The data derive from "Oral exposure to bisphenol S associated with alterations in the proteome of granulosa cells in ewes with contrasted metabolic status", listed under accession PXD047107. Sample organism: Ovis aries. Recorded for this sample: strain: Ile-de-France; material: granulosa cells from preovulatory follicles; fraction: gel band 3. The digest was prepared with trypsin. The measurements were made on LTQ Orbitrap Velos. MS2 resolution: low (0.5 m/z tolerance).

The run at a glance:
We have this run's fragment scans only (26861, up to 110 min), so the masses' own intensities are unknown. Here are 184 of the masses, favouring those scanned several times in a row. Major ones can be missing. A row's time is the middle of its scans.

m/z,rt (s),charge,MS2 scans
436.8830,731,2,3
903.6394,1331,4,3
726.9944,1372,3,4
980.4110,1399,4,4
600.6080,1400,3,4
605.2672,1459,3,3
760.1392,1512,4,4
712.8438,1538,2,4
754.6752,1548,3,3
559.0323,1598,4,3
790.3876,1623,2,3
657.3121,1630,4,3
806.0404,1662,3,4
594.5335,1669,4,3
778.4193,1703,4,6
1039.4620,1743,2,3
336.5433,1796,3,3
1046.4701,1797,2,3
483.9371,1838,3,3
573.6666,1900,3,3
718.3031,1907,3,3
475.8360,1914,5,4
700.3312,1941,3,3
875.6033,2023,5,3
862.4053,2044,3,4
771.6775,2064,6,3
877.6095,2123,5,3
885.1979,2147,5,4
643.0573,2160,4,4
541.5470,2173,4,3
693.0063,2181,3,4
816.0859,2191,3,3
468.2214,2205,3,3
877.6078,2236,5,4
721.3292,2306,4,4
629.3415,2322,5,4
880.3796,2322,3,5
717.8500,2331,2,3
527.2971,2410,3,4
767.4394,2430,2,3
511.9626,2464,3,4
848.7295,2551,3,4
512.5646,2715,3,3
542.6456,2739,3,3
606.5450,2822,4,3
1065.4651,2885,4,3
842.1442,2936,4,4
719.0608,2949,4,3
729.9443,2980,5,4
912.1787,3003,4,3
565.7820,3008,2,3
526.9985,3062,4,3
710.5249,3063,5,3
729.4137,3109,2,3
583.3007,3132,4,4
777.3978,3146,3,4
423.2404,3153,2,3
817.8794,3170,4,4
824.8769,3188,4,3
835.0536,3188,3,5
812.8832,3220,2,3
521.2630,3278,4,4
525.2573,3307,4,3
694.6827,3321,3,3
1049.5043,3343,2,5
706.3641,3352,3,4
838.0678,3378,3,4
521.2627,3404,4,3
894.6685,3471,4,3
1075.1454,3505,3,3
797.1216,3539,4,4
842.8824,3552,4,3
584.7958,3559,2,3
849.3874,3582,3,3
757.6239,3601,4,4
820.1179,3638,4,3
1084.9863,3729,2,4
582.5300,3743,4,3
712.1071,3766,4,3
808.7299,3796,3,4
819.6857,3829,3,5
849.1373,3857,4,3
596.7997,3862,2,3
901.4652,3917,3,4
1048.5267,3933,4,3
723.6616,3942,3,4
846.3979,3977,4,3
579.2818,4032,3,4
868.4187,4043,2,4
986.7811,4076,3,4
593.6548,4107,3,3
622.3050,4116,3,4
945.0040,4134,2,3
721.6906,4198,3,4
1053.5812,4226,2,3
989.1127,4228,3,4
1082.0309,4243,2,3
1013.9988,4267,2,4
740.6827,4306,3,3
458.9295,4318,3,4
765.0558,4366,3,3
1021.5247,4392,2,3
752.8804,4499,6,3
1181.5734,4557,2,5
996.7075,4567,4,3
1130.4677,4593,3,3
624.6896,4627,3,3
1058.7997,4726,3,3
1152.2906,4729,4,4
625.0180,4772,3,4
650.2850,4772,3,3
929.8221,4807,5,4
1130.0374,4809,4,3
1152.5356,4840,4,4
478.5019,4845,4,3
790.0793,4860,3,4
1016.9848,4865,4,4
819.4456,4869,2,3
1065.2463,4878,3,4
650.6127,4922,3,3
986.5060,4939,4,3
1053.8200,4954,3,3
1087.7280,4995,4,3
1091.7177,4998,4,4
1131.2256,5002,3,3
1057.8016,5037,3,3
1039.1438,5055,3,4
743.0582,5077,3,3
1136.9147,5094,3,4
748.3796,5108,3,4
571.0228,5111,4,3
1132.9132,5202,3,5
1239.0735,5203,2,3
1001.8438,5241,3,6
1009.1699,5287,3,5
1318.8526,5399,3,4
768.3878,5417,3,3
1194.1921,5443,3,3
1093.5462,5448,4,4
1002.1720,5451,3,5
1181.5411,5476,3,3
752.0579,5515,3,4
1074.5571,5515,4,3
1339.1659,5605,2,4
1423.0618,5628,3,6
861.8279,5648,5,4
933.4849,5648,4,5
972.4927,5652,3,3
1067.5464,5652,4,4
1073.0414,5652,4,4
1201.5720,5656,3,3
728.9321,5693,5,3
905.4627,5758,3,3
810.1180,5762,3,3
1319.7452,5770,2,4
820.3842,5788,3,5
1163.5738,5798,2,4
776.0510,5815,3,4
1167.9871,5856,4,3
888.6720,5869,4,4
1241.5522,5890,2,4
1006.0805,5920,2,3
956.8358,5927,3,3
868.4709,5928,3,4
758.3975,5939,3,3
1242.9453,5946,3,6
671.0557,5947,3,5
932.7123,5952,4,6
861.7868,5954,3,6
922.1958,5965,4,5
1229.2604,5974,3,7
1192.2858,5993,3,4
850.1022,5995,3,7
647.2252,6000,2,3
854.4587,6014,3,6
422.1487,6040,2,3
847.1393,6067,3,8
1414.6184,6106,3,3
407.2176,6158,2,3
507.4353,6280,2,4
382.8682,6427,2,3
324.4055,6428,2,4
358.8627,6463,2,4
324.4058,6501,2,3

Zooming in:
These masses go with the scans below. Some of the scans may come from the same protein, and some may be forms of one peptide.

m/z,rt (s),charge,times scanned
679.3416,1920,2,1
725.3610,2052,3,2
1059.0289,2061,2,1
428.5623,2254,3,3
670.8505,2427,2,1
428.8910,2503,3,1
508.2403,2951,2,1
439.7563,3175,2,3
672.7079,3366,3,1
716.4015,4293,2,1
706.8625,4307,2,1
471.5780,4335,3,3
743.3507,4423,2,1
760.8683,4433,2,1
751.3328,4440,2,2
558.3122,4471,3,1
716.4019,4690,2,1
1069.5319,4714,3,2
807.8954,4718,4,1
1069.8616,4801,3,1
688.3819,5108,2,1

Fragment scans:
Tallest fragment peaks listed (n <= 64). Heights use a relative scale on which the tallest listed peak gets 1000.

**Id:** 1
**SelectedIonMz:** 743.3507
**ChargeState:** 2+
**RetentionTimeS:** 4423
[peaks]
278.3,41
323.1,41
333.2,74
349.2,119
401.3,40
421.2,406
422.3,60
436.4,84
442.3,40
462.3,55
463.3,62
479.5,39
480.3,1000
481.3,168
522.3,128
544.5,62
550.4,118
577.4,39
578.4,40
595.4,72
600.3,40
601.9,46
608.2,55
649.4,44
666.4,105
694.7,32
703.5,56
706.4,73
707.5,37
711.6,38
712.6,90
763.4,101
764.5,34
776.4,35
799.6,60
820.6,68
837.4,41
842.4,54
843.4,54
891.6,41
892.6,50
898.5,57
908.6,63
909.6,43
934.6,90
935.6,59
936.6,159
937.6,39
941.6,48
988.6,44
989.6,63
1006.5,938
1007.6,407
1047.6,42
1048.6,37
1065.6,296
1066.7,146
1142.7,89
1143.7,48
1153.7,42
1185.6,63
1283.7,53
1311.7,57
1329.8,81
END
Labelled peaks:
ion	m/z
y3 +TGR	333.2
y4 +F	480.3
y5 +D	595.4
y7 +NQ	837.4
y8 +V	936.6
y9 +E	1065.6
y10(2+) +D[Cation:Na]	601.9
b4	421.2
b5 +E	550.4
b6 +V	649.4
b7 +N	763.4
b8 +Q	891.6
b9 +D	1006.5
b10 +F	1153.7
b12 +TG	1311.7
y4-H2O	462.3
y4-NH3	463.3
y5-H2O	577.4
y6-NH3	706.4
y9-H2O	1047.6
y10-NH3	1185.6
b9-H2O	988.6
a5	522.3
a12	1283.7
b4 M+1	422.3
y4 M+1	481.3
y6-NH3 M+1	707.5
b7 M+1	764.5
y8 M+1	937.6
b9 M+1	1007.6
y9 M+1	1066.7
Assignment: GLIDEVNQDFTGR plus a sodium ion in place of a proton (+21.982 Da), site not determined
Probability: 90%

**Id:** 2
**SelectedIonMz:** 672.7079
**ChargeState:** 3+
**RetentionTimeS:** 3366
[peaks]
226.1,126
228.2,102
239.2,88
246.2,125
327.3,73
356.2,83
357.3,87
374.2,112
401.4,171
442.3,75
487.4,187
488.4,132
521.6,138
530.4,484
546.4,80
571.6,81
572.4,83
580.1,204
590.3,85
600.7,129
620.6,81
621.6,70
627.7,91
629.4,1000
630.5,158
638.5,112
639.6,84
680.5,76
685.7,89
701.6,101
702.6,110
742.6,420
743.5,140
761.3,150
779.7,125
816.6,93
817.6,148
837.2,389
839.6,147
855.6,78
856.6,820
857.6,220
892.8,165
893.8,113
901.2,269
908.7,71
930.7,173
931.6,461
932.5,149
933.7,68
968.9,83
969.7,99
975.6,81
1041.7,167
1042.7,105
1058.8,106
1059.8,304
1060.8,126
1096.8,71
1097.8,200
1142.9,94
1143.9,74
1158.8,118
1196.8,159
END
Labelled peaks:
ion	m/z
y3 +ILR	401.4
y4 +E	530.4
y5 +V	629.4
y6 +I	742.6
y7 +N	856.6
y8 +K[Carbamidomethyl]	1041.7
y8(2+)	521.6
y13(2+)	779.7
y14(2+) +D	837.2
y15(2+) +K	901.2
b5	546.4
b7 +NT	761.3
b9 +LT	975.6
y7-NH3	839.6
b3-NH3	327.3
b4-NH3	442.3
y5 M+1	630.5
y6 M+1	743.5
y7 M+1	857.6
y8 M+1	1042.7
Assignment: TNKDSNTLTK[Carbamidomethyl]NIVEILR
Probability: 75%

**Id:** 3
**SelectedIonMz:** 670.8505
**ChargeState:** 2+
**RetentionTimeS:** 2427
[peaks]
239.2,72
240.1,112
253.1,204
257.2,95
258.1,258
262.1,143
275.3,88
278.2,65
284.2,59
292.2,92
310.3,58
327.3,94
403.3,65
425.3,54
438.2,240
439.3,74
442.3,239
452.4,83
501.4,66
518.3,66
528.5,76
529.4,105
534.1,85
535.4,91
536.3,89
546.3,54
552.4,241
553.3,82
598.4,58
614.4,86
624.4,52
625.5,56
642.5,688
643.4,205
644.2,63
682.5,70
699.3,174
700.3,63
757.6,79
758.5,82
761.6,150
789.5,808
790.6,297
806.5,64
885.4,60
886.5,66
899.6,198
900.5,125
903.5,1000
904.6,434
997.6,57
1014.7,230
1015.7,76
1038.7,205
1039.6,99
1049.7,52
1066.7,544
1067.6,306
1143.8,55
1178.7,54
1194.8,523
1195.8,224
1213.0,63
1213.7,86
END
Labelled peaks:
ion	m/z
y2 +QK	275.3
y3 +Y	438.2
y4 +N	552.4
y5 +F	699.3
y7 +SL	899.6
y8 +D	1014.7
b2 +[Carbamidomethyl]-LR	327.3
b3 +D	442.3
b4 +S	529.4
b5 +L	642.5
b6 +F	789.5
b7 +N	903.5
b7(2+)	452.4
b8 +Y	1066.7
b9 +Q	1194.8
y2-H2O	257.2
y4-NH3	535.4
y5-NH3	682.5
y8-NH3	997.6
b2-NH3	310.3
b3-NH3	425.3
b5-H2O	624.4
b5-NH3	625.5
b7-NH3	886.5
b8-NH3	1049.7
a4	501.4
a5	614.4
a6	761.6
y3 M+1	439.3
y4 M+1	553.3
b5 M+1	643.4
y5 M+1	700.3
b6 M+1	790.6
y7 M+1	900.5
b7 M+1	904.6
y8 M+1	1015.7
b8 M+1	1067.6
b9 M+1	1195.8
Assignment: [Carbamidomethyl]-LRDSLFNYQK
Probability: 75%

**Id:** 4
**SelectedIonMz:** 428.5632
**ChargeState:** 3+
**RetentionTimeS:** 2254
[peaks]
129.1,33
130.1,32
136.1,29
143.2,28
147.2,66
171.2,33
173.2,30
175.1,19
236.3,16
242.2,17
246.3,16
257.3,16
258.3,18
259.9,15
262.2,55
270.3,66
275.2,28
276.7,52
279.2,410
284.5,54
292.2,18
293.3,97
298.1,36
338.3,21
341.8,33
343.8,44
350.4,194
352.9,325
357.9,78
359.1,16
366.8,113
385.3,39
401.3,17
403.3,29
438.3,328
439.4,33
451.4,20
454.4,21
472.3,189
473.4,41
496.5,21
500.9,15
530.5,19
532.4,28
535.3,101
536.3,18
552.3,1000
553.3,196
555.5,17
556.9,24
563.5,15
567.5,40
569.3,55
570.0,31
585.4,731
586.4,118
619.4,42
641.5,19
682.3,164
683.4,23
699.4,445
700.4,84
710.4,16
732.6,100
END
Labelled peaks:
ion	m/z
y1 +K	147.2
y2 +Q	275.2
y3 +Y	438.3
y4 +N	552.3
y4(2+)	276.7
y5 +F	699.4
y5(2+)	350.4
b2 +LR	270.3
b3 +D	385.3
b4 +S	472.3
b5 +L	585.4
b5(2+)	293.3
b6 +F	732.6
b6(2+)	366.8
b9(2+) +NYQ	569.3
y1-H2O	129.1
y4-NH3	535.3
y5-NH3	682.3
imm(Y)	136.1
y3 M+1	439.4
b4 M+1	473.4
y4-NH3 M+1	536.3
y4 M+1	553.3
b5 M+1	586.4
y5-NH3 M+1	683.4
y5 M+1	700.4
Assignment: LRDSLFNYQK
Probability: 99%

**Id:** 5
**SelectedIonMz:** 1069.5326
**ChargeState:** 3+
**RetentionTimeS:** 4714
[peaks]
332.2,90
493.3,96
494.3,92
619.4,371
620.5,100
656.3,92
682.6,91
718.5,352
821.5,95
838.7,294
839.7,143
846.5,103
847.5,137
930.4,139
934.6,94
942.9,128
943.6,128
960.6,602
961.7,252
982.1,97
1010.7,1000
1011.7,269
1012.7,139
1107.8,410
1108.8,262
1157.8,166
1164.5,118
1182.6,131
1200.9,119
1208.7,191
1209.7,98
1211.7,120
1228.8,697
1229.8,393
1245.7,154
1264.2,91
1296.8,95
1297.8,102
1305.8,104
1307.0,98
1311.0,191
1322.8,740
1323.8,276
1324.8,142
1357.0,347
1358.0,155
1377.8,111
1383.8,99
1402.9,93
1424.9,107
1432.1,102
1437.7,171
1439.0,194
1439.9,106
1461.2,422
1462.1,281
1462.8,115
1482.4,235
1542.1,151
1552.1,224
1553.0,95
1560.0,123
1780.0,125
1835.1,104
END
Labelled peaks:
ion	m/z
y5	619.4
y6 +V	718.5
y7 +Q	846.5
y8 +N	960.6
y9 +F	1107.8
y10 +T	1208.7
y11 +N	1322.8
y12 +D	1437.7
y15 +NNN	1780.0
b6	682.6
b7 +R	838.7
b9 +GD	1010.7
b10 +F	1157.8
b11 +A	1228.8
b12 +K	1357.0
b14 +AN	1542.1
b25(2+)	1402.9
y11-NH3	1305.8
b11-NH3	1211.7
y5 M+1	620.5
b7 M+1	839.7
y8 M+1	961.7
b9 M+1	1011.7
y9 M+1	1108.8
y10 M+1	1209.7
b11 M+1	1229.8
y11-NH3 M+1	1307.0
y11 M+1	1323.8
b12 M+1	1358.0
Assignment: NIVEILRGDFAKANNNDNTFNQVSEDLR
Probability: 99%

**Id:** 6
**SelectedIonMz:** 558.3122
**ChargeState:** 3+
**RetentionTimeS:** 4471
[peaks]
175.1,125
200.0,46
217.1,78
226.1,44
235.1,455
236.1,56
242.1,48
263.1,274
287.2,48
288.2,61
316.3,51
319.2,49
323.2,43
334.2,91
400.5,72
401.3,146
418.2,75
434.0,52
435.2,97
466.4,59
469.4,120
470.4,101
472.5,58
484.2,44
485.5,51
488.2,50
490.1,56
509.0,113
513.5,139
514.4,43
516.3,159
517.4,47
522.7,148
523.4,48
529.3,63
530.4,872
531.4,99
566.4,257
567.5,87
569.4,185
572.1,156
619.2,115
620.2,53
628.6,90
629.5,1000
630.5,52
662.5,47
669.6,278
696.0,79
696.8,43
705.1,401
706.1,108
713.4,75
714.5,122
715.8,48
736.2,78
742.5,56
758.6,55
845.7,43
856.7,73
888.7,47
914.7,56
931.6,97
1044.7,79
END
Labelled peaks:
ion	m/z
y2 +LR	288.2
y3 +I	401.3
y4 +E	530.4
y5 +V	629.5
y6 +I	742.5
y7 +N	856.7
y9(2+) +TK[Carbamidomethyl]	572.1
y10(2+) +L	628.6
y12(2+) +NT	736.2
b4	418.2
b8	931.6
b8(2+)	466.4
b9 +I	1044.7
b9(2+)	522.7
y1 or a2	175.1
y5 M+1	630.5
Assignment: DSNTLTK[Carbamidomethyl]NIVEILR
Probability: 70%

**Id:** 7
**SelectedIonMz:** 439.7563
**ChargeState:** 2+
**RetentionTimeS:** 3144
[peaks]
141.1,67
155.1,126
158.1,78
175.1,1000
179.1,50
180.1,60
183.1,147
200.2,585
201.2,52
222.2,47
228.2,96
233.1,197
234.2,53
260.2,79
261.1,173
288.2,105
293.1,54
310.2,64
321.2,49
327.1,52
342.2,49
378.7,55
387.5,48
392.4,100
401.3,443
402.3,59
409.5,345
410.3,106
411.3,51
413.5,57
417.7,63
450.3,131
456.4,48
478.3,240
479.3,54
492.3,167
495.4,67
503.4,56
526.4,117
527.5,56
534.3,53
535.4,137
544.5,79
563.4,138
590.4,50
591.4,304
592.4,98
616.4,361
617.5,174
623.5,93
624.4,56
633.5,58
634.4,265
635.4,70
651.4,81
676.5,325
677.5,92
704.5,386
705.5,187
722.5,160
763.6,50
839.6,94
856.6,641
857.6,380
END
Labelled peaks:
ion	m/z
y1 +R	175.1
y2 +L	288.2
y3 +I	401.3
y5 +VE[Cation:Na]	651.4
b2 +NI	228.2
b3 +V	327.1
b4 +E[Cation:Na]	478.3
b5 +I	591.4
b6 +L	704.5
y1-NH3	158.1
y4-H2O	534.3
y4-NH3	535.4
y5-H2O	633.5
y5-NH3	634.4
b3-NH3	310.2
a2	200.2
a4	450.3
y3 M+1	402.3
b4 M+1	479.3
b5 M+1	592.4
y5-NH3 M+1	635.4
b6 M+1	705.5
Assignment: NIVEILR with a sodium ion in place of a proton (+21.982 Da) (unlocalised)
Probability: 90%

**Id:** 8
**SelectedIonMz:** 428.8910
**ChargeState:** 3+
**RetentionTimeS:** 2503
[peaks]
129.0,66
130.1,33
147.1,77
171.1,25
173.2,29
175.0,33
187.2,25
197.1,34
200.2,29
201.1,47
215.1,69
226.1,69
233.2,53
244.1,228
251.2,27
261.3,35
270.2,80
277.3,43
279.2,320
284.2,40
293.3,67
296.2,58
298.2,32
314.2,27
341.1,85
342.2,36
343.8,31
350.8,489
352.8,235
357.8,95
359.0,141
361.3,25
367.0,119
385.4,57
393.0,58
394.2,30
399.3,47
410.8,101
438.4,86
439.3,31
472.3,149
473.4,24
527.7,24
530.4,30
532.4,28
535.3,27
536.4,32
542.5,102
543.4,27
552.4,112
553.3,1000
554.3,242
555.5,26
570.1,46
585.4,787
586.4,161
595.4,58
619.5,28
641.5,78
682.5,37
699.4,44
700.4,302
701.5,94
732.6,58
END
Against scan 4, the neutral mass is about 0.98 Da heavier. Shared peaks include scan 4's b3, b4, b5, b5(2+), b6(2+), y1, y3 and y5(2+).
Labelled peaks:
ion	m/z
y1 +K	147.1
y3 +YQ	438.4
y4 +N[Deamidated]	553.3
y5 +F	700.4
y5(2+)	350.8
b2 +LR	270.2
b3 +D	385.4
b4 +S	472.3
b5 +L	585.4
b5(2+)	293.3
b6(2+) +F	367.0
y4-H2O	535.3
b6-H2O(2+)	357.8
y3 M+1	439.3
b4 M+1	473.4
y4 M+1	554.3
y5 M+1	701.5
Assignment: LRDSLFN[Deamidated]YQK
Probability: 60%
Alternatives: LRDSLFNYQ[Deamidated]K - 40%
The doubt is over which residue is modified.

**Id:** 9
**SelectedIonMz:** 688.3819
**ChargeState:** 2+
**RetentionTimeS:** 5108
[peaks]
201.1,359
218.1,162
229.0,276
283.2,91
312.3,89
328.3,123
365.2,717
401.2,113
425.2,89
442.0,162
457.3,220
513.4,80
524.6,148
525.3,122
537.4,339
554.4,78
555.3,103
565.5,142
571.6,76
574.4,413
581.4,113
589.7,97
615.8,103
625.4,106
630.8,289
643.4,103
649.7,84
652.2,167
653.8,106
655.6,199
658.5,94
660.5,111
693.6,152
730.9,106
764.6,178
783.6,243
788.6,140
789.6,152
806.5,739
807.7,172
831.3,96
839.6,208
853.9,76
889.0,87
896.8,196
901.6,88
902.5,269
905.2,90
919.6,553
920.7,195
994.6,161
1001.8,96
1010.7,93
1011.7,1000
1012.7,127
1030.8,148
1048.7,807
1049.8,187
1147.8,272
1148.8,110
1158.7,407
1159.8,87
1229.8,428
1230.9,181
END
Labelled peaks:
ion	m/z
y3 +FAK	365.2
y5 +GD	537.4
y7 +LR	806.5
y8 +I	919.6
y9 +E	1048.7
y10 +V	1147.8
y10(2+)	574.4
b3 +N[Deamidated]IV	328.3
b4 +E	457.3
b7 +ILR	839.6
b9 +GD	1011.7
b10 +F	1158.7
b11 +A	1229.8
y8-H2O	901.6
b9-NH3	994.6
a2	201.1
y7 M+1	807.7
y8 M+1	920.7
b9 M+1	1012.7
y9 M+1	1049.8
y10 M+1	1148.8
b10 M+1	1159.8
b11 M+1	1230.9
Assignment: N[Deamidated]IVEILRGDFAK
Probability: 99%

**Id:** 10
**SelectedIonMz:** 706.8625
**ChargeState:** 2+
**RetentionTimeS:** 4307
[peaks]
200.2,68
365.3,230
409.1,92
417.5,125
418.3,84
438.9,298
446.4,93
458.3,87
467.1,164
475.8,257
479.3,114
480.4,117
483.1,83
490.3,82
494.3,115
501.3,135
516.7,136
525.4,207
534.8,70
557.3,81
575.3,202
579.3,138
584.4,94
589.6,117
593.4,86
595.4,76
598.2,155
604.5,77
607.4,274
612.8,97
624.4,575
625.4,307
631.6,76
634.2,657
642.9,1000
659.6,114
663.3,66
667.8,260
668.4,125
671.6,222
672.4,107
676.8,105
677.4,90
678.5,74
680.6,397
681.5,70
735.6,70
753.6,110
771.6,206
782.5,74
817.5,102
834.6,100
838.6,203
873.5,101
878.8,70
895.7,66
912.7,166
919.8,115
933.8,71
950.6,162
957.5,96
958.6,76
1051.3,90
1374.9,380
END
Against scan 9, the neutral mass is about 36.96 Da heavier. The peaks in common include scan 9's y3 and y8. Shifted by that mass: scan 9's b4 to 494.3.
Labelled peaks:
ion	m/z
y3 +FAK	365.3
y4 +D	480.4
y8	919.8
y10(2+) +VE[Cation:Ca]	593.4
b4	494.3
b5 +I	607.4
b7(2+) +LR	438.9
b11(2+)	634.2
y9-H2O(2+)	534.8
a5	579.3
Assignment: NIVEILRGDFAK and a calcium ion in place of two protons (+37.947 Da), position not fixed by the fragments
Probability: 90%

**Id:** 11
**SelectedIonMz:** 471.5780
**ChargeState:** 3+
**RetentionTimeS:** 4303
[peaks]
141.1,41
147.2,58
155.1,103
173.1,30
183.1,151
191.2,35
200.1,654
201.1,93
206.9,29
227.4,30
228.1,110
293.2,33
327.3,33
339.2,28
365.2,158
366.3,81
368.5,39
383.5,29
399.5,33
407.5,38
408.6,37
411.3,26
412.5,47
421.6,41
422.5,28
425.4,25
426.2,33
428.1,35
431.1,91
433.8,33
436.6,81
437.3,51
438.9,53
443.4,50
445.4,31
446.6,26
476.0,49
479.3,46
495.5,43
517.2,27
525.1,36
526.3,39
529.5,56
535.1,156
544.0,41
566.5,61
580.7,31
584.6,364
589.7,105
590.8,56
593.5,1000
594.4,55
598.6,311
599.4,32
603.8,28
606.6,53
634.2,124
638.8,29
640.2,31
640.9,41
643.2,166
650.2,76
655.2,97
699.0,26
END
Same neutral mass as scan 10, at another charge and at about the same time. A modification may sit on another residue here, which would move the fragments between the two sites. Shared peaks include that scan's b11(2+), y3 and y10(2+).
Labelled peaks:
ion	m/z
y1 +K	147.2
y3 +FA	365.2
y3(2+)	183.1
y10(2+)	593.5
b2 +NI	228.1
b3 +V	327.3
b10(2+)	598.6
b11(2+) +A	634.2
a2 or y2-H2O	200.1
b10-H2O(2+) or b10-NH3(2+)	589.7
Assignment: NIVEILRGDFAK + a calcium ion in place of two protons (+37.947 Da) (site open)
Probability: 90%

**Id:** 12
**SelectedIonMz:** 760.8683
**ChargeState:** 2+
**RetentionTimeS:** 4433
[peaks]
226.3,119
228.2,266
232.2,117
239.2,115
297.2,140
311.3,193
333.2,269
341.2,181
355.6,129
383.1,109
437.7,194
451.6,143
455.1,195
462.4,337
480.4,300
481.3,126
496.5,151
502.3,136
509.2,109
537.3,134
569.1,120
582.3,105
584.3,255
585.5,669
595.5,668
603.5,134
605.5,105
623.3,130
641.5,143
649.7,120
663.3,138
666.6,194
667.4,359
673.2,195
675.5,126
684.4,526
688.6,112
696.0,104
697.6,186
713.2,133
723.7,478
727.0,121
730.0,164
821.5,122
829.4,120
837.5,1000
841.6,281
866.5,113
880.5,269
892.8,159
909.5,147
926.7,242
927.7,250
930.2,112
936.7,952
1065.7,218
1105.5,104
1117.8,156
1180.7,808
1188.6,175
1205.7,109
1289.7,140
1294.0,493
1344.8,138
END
Against scan 1, the neutral mass is about 35.04 Da heavier. Shared peaks include scan 1's y3, y4, y5, y7, y8 and y9. Shifted by that mass: that scan's b5 to 585.5, b6 to 684.4, b8 to 926.7, b10 to 1188.6.
Labelled peaks:
ion	m/z
y2 +GR	232.2
y3 +T	333.2
y4 +F	480.4
y5 +D	595.5
y6 +Q	723.7
y7 +N	837.5
y8 +V	936.7
y9 +E	1065.7
y10 +D	1180.7
y11 +I	1294.0
b2 +[Carbamidomethyl]-GL	228.2
b3 +I	341.2
b5 +DE	585.5
b6 +V	684.4
b8 +NQ	926.7
b10 +DF	1188.6
b11 +T	1289.7
y4-H2O	462.4
b6-H2O	666.6
b8-NH3	909.5
y4 M+1	481.3
Assignment: [Carbamidomethyl]-GLIDEVNQDFTGR
Probability: 70%

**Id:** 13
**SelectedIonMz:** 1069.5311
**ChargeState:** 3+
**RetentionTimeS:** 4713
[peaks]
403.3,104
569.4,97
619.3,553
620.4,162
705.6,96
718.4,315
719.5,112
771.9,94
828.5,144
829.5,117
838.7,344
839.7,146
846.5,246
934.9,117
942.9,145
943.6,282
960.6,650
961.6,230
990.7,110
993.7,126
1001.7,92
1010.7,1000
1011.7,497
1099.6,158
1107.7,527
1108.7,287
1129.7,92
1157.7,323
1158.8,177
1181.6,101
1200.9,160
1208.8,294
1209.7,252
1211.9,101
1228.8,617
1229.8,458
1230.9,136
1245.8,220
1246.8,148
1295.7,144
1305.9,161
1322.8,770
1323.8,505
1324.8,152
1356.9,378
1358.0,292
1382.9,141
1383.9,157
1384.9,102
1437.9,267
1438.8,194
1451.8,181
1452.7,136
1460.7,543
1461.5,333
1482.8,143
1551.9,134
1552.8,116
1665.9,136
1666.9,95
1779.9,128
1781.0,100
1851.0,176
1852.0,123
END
The same precursor as scan 5 and at about the same time. The peaks in common include scan 5's y6, y7, y8, y9, y10, y11, y12 and y15.
Labelled peaks:
ion	m/z
y3 +DLR	403.3
y5 +SE	619.3
y6 +V	718.4
y7 +Q	846.5
y8 +N	960.6
y9 +F	1107.7
y10 +T	1208.8
y11 +N	1322.8
y12 +D	1437.9
y13 +N	1551.9
y14 +N	1665.9
y15 +N	1779.9
y16 +A	1851.0
b5	569.4
b7 +LR	838.7
b9 +GD	1010.7
b10 +F	1157.7
b11 +A	1228.8
b12 +K	1356.9
b21(2+)	1181.6
b26(2+)	1460.7
b9-NH3	993.7
a10	1129.7
b15(2+) or y7-H2O	828.5
y5 M+1	620.4
y6 M+1	719.5
b7 M+1	839.7
y8 M+1	961.6
b9 M+1	1011.7
y9 M+1	1108.7
b10 M+1	1158.8
y10 M+1	1209.7
b11 M+1	1229.8
y11 M+1	1323.8
b12 M+1	1358.0
y12 M+1	1438.8
y13 M+1	1552.8
y14 M+1	1666.9
y15 M+1	1781.0
y16 M+1	1852.0
Assignment: NIVEILRGDFAKANNNDNTFNQVSEDLR
Probability: 99%

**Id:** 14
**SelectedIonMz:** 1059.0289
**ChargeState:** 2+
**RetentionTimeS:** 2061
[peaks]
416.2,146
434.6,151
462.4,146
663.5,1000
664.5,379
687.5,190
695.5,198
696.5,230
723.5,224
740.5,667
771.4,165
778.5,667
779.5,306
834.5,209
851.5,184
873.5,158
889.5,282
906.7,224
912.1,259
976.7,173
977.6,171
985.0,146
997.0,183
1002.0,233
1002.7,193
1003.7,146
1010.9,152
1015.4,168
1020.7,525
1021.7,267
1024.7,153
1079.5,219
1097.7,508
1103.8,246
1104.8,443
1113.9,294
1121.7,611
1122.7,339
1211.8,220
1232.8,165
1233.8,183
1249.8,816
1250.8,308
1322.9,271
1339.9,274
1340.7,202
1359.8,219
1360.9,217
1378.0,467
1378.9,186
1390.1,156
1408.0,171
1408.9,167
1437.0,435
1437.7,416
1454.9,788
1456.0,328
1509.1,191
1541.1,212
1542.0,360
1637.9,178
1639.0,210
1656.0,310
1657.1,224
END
Labelled peaks:
ion	m/z
y4	462.4
y6 +SN	663.5
y7 +D	778.5
y8 +K	906.7
y9 +N	1020.7
y10 +T	1121.7
y11 +K	1249.8
y12 +Q	1378.0
y13 +Y	1541.1
y17(2+)	1002.0
b6	740.5
b9 +QKT	1097.7
b10 +N	1211.8
b11 +K	1339.9
b12 +D	1454.9
b13 +S	1542.0
b14 +N	1656.0
y9-H2O	1002.7
y10-H2O	1103.8
y11-NH3	1232.8
b6-NH3	723.5
b7-NH3	851.5
b12-H2O	1437.0
b14-H2O	1637.9
b14-NH3	1639.0
y6 M+1	664.5
y7 M+1	779.5
y9 M+1	1021.7
y10 M+1	1122.7
y11 M+1	1250.8
b11 M+1	1340.7
y12 M+1	1378.9
b12 M+1	1456.0
b14 M+1	1657.1
Assignment: DSLFNYQKTNKDSNTLTK
Probability: 99%

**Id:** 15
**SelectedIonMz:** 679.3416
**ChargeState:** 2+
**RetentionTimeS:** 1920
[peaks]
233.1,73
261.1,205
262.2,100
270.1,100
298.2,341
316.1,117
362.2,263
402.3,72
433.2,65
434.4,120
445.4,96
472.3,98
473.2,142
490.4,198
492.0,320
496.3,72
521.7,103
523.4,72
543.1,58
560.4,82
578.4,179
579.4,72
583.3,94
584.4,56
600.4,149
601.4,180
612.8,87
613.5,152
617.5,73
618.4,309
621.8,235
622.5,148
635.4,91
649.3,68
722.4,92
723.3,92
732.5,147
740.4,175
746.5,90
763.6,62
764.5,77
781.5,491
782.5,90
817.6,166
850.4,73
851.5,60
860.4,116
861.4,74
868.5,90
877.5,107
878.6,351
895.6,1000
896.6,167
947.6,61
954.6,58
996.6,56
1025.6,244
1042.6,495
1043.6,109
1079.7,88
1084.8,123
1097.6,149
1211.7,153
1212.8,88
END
Against scan 14, this peptide measures about 759.37 Da lighter. Recurring here: that scan's b6, b9 and b10. Shifted by that mass, divided by the ion's charge: scan 14's y10 to 362.2 (y3 here), y11 to 490.4 (y4 here), y12 to 618.4 (y5 here), y13 to 781.5 (y6 here), y17(2+) to 621.8 (y10(2+) here).
Labelled peaks:
ion	m/z
y3 +TNK	362.2
y4 +K	490.4
y5 +Q	618.4
y6 +Y	781.5
y7 +N	895.6
y8 +F	1042.6
y9(2+) +L	578.4
y10(2+) +S	621.8
b6	740.4
b7 +Q	868.5
b8 +K	996.6
b9 +T	1097.6
b10 +N	1211.7
y4-H2O	472.3
y5-H2O	600.4
y6-H2O	763.6
y6-NH3	764.5
y7-H2O	877.5
y8-NH3	1025.6
b3-H2O	298.2
b5-NH3	560.4
b6-H2O	722.4
b6-NH3	723.3
b7-H2O	850.4
b9-H2O	1079.7
y6 M+1	782.5
y7 M+1	896.6
y8 M+1	1043.6
b10 M+1	1212.8
Assignment: DSLFNYQKTNK
Probability: 99%

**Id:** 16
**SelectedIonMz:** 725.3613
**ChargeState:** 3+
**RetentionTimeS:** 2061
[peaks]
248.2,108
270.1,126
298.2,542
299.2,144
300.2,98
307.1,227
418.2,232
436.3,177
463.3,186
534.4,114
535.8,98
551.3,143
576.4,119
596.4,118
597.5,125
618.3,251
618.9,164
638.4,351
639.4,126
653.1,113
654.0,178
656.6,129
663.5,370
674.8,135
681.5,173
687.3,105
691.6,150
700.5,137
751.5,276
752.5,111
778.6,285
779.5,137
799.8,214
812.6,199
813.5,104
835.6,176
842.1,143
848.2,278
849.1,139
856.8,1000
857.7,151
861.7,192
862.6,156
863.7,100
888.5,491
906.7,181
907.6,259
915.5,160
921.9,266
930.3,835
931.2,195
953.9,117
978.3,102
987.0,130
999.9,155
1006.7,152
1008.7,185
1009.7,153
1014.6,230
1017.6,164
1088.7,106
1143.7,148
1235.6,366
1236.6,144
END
Labelled peaks:
ion	m/z
y2 +TK	248.2
y5 +NTL	576.4
y6 +S	663.5
y7 +D	778.6
y8 +K	906.7
y11(2+) +K[Carbamidomethyl]TN	654.0
y14(2+) +NYQ	856.8
y15(2+) +F	930.3
y17(3+) +SL	687.3
b4	463.3
b15(2+)	907.6
b17(2+) +LT	1014.6
y8-H2O	888.5
b3-H2O	298.2
y7 M+1	779.5
Assignment: DSLFNYQK[Carbamidomethyl]TNKDSNTLTK
Probability: 50%
Alternatives: DSLFNYQKTNK[Carbamidomethyl]DSNTLTK - 15%; DSLFNYQKTNKD[Carbamidomethyl]SNTLTK - 5%
The doubt is over which residue is modified.

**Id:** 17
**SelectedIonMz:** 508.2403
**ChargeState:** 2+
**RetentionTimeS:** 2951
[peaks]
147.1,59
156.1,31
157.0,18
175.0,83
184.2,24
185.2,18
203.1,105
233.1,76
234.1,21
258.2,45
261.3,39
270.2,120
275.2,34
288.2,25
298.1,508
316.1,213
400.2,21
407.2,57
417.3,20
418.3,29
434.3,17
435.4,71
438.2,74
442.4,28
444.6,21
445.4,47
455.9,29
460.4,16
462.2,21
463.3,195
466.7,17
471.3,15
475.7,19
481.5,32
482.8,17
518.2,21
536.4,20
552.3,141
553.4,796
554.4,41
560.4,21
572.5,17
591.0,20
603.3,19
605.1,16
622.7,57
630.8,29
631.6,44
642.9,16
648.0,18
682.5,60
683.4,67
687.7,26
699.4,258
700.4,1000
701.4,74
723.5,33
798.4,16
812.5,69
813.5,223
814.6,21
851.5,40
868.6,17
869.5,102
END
Compared with scan 4, the neutral mass is about 268.20 Da lighter. Shared peaks include scan 4's y1, y2 and y3.
Labelled peaks:
ion	m/z
y1 +K	147.1
y2 +Q	275.2
y3 +Y	438.2
y4 +N[Deamidated]	553.4
y5 +F	700.4
y6 +L	813.5
b2 +DS	203.1
b3 +L	316.1
b4 +F	463.3
b7 +N[Deamidated]YQ	869.5
y2-NH3	258.2
y5-NH3	683.4
b3-H2O	298.1
b4-H2O	445.4
a2	175.0
a3	288.2
y4 M+1	554.4
y5 M+1	701.4
y6 M+1	814.6
Assignment: DSLFN[Deamidated]YQK
Probability: 98%

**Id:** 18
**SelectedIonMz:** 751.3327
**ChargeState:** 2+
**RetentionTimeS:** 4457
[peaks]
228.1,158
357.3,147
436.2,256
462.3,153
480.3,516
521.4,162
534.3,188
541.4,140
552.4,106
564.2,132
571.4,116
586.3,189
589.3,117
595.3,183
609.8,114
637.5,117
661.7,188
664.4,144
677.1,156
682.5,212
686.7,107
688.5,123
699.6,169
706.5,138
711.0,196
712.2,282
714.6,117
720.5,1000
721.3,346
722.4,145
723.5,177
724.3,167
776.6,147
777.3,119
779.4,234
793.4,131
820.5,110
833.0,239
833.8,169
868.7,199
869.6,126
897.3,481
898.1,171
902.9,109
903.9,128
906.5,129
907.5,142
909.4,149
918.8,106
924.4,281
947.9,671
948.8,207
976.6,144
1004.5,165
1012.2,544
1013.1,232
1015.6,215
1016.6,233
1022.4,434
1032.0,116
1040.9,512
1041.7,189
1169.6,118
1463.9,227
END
Relative to scan 1, this peptide measures about 15.96 Da heavier. Shared peaks include that scan's y4 and y5. Shifted by that mass, divided by the ion's charge: that scan's b7 to 779.4, b8 to 907.5, b9 to 1022.4, b10 to 1169.6, y10(2+) to 609.8.
Labelled peaks:
ion	m/z
y4	480.3
y5 +D	595.3
y6 +Q	723.5
y9(2+) +E[Cation:Ca]VN	552.4
y10(2+) +D	609.8
b7	779.4
b8 +Q	907.5
b9 +D	1022.4
b10 +F	1169.6
y4-H2O	462.3
b9-H2O	1004.5
Assignment: GLIDEVNQDFTGR with a calcium ion in place of two protons (+37.947 Da) (unlocalised)
Probability: 90%

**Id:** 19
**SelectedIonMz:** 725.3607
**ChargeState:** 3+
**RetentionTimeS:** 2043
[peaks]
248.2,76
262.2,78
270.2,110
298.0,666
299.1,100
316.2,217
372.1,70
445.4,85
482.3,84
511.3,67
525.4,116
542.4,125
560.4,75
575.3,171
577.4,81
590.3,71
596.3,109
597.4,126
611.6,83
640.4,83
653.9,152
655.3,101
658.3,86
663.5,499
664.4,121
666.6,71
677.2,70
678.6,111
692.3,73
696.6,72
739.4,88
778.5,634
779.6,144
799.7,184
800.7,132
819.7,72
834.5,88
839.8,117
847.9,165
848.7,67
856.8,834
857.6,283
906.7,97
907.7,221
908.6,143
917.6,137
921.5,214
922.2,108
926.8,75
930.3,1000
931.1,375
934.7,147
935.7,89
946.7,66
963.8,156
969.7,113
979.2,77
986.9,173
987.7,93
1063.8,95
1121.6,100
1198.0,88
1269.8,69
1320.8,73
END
Against scan 14, this peptide measures about 57.02 Da heavier. Shared peaks include scan 14's y6, y7, y8 and y10.
Labelled peaks:
ion	m/z
y2 +TK	248.2
y6	663.5
y7 +D	778.5
y8 +K	906.7
y10 +TN	1121.6
y11(2+) +K[Carbamidomethyl]	653.9
y13(2+) +YQ	799.7
y14(2+) +N	856.8
y15(2+) +F	930.3
y16(2+) +L	986.9
y16(3+)	658.3
b3 +DSL	316.2
b5 +FN	577.4
b15(2+)	907.7
b5-NH3	560.4
y4-NH3 or b4-H2O	445.4
y6 M+1	664.4
y7 M+1	779.6
Assignment: DSLFNYQK[Carbamidomethyl]TNKDSNTLTK
Probability: 55%
Alternatives: DSLFNYQKTNK[Carbamidomethyl]DSNTLTK - 20%
The doubt is over which residue is modified.

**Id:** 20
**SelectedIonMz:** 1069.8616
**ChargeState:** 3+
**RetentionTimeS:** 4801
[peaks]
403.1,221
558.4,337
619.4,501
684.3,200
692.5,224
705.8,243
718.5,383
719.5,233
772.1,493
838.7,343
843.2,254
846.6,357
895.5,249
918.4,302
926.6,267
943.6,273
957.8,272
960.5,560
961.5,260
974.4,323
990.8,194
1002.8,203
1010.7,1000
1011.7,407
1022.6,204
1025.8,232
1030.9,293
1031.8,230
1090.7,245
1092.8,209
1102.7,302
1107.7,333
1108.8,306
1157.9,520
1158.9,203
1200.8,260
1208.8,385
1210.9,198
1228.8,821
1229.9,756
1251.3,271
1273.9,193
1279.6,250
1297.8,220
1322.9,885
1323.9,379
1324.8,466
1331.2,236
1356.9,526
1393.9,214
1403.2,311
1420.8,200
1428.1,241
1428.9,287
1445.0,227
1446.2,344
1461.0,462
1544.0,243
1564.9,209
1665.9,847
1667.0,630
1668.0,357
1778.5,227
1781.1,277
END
Compared with scan 5, the neutral mass is about 0.99 Da heavier. Shared peaks include scan 5's b25(2+), y5, y6, y7, y8, y9, y10 and y11.
Labelled peaks:
ion	m/z
y5	619.4
y6 +V	718.5
y7 +Q	846.6
y8 +N	960.5
y9 +F	1107.7
y10 +T	1208.8
y11 +N	1322.9
y14 +NND	1665.9
y15 +N[Deamidated]	1781.1
y16(2+) +A	926.6
y17(2+) +K	990.8
y22(3+)	843.2
y24(3+) +IL	918.4
b7	838.7
b8 +G	895.5
b9 +D	1010.7
b11 +FA	1228.8
b12 +K	1356.9
b13 +A	1428.1
b25(2+)	1403.2
b26(2+) +D	1461.0
b26(3+)	974.4
y12-NH3	1420.8
b11-H2O	1210.9
a11	1200.8
b14(2+) or y20(3+)	772.1
b17(2+) or y8-NH3	943.6
y9-NH3 or y19-H2O(2+)	1090.7
y6 M+1	719.5
y8 M+1	961.5
b9 M+1	1011.7
b11 M+1	1229.9
y11 M+1	1323.9
y14 M+1	1667.0
Assignment: NIVEILRGDFAKAN[Deamidated]NNDNTFNQVSEDLR
Probability: 65%
Alternatives: NIVEILRGDFAKANN[Deamidated]NDNTFNQVSEDLR - 15%; NIVEILRGDFAKANNN[Deamidated]DNTFNQVSEDLR - 10%; NIVEILRGDFAKANNNDN[Deamidated]TFNQVSEDLR - 5%
The doubt is over which residue is modified.

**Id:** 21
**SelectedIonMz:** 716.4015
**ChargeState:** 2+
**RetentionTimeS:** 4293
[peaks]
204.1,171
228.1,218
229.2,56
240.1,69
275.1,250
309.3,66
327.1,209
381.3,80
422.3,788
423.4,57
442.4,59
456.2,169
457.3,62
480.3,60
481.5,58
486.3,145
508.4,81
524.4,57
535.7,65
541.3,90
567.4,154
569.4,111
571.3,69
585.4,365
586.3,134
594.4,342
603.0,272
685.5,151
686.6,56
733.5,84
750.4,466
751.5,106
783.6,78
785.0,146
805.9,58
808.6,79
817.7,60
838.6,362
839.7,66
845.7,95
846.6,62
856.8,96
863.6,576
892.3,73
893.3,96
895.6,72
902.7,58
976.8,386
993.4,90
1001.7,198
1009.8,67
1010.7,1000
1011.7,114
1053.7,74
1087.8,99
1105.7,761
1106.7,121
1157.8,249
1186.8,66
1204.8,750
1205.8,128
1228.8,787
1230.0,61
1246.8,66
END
Labelled peaks: none
Assignment: no peptide assigned

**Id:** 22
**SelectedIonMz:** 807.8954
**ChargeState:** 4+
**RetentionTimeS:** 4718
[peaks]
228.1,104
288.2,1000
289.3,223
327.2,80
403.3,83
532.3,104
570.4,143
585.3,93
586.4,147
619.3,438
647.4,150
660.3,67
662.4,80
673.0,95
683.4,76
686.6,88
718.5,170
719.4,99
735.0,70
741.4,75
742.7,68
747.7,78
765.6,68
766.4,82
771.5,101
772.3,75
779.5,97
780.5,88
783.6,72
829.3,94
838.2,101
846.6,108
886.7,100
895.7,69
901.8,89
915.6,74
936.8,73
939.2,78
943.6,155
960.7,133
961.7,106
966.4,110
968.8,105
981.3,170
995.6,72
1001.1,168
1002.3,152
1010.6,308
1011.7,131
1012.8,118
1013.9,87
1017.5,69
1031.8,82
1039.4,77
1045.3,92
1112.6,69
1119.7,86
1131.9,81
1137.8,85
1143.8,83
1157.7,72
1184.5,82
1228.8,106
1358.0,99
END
Compared with scan 5, the neutral mass is about 21.98 Da heavier. The peaks in common include scan 5's b9, b10, b11, y5, y6, y7 and y8.
Labelled peaks:
ion	m/z
y2 +LR	288.2
y3 +D	403.3
y4 +E	532.3
y5 +S	619.3
y6 +V	718.5
y7 +Q	846.6
y8 +N	960.7
y15(2+)	901.8
y17(2+) +KA	1001.1
b2 +NI	228.1
b3 +V	327.2
b8	895.7
b9 +D	1010.6
b10 +F	1157.7
b11 +A	1228.8
b14(2+) +KAN	771.5
b26(3+)	981.3
y8-NH3	943.6
y6 M+1	719.4
b9 M+1	1011.7
Assignment: NIVEILRGDFAKANNNDNTFNQVSEDLR with a sodium ion in place of a proton (+21.982 Da) (unlocalised)
Probability: 90%

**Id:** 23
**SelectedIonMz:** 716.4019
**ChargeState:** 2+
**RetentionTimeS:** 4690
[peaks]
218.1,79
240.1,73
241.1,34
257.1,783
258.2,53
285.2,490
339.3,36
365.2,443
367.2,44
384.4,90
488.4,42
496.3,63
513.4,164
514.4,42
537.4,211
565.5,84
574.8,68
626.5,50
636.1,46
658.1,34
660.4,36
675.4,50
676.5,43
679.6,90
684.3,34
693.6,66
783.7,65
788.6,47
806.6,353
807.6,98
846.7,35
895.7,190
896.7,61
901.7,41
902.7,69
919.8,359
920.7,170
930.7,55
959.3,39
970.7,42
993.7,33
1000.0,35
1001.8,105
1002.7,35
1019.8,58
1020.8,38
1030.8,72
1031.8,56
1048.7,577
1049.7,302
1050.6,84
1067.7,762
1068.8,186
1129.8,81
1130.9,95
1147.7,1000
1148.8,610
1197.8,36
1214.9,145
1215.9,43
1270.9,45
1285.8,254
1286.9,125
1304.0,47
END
Relative to scan 10, the neutral mass is about 19.08 Da heavier. The peaks in common include scan 10's y3 and y8. Moved by the same mass: scan 10's b4 to 513.4, b5 to 626.5.
Labelled peaks:
ion	m/z
y3 +FAK	365.2
y5 +GD	537.4
y6 +R	693.6
y7 +L	806.6
y8 +I	919.8
y9 +E	1048.7
y10 +V	1147.7
b2 +[Carbamidomethyl]-NI	285.2
b3 +V	384.4
b4 +E	513.4
b5 +I	626.5
b7 +LR	895.7
b9 +GD	1067.7
b10 +F	1214.9
b11 +A	1285.8
y6-H2O	675.4
y7-H2O	788.6
y8-H2O	901.7
y8-NH3	902.7
y9-H2O	1030.8
y10-H2O	1129.8
y10-H2O(2+)	565.5
b3-NH3	367.2
b4-NH3	496.3
b10-NH3	1197.8
b4 M+1	514.4
y7 M+1	807.6
b7 M+1	896.7
y8 M+1	920.7
y9-H2O M+1	1031.8
y9 M+1	1049.7
b9 M+1	1068.8
y10 M+1	1148.8
b10 M+1	1215.9
b11 M+1	1286.9
Assignment: [Carbamidomethyl]-NIVEILRGDFAK
Probability: 70%

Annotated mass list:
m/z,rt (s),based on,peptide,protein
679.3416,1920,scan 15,DSLFNYQKTNK,FGA
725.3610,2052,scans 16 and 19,DSLFNYQK[Carbamidomethyl]TNKDSNTLTK (uncertain),"FGA, if the peptide is right"
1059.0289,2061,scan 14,DSLFNYQKTNKDSNTLTK,FGA
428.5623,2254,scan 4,LRDSLFNYQK,FGA
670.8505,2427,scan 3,[Carbamidomethyl]-LRDSLFNYQK (uncertain),"FGA, if the peptide is right"
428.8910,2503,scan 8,LRDSLFN[Deamidated]YQK (site uncertain),FGA
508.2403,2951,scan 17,DSLFN[Deamidated]YQK,FGA
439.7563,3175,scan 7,"NIVEILR and a sodium ion in place of a proton (+21.982 Da), position not fixed by the fragments",FGA
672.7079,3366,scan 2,TNKDSNTLTK[Carbamidomethyl]NIVEILR (uncertain),"FGA, if the peptide is right"
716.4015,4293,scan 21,unassigned,-
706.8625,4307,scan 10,"NIVEILRGDFAK plus a calcium ion in place of two protons (+37.947 Da), site not determined",FGA
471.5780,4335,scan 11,"NIVEILRGDFAK plus a calcium ion in place of two protons (+37.947 Da), site not determined",FGA
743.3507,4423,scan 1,"GLIDEVNQDFTGR and a sodium ion in place of a proton (+21.982 Da), position not fixed by the fragments",FGA
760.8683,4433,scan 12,[Carbamidomethyl]-GLIDEVNQDFTGR (uncertain),"FGA, if the peptide is right"
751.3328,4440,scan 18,"GLIDEVNQDFTGR, carrying a calcium ion in place of two protons (+37.947 Da) at an undetermined site",FGA
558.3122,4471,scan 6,DSNTLTK[Carbamidomethyl]NIVEILR (uncertain),"FGA, if the peptide is right"
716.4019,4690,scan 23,[Carbamidomethyl]-NIVEILRGDFAK (uncertain),"FGA, if the peptide is right"
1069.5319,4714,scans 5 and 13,NIVEILRGDFAKANNNDNTFNQVSEDLR,FGA
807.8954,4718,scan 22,NIVEILRGDFAKANNNDNTFNQVSEDLR with a sodium ion in place of a proton (+21.982 Da); the site is not settled,FGA
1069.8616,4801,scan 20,NIVEILRGDFAKAN[Deamidated]NNDNTFNQVSEDLR (site uncertain),FGA
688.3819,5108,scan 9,N[Deamidated]IVEILRGDFAK,FGA

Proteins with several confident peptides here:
- Scans 1, 4, 5, 7, 8, 9, 10, 11, 13, 14, 15, 17, 18, 20 and 22: 8 peptides of Fibrinogen alpha chain (FGA, A0AC11E6W8). These scans cover residues 101-113 and 117-164 of its 864 residues. Scans 2, 3, 6, 12, 16, 19 and 23 may belong here too.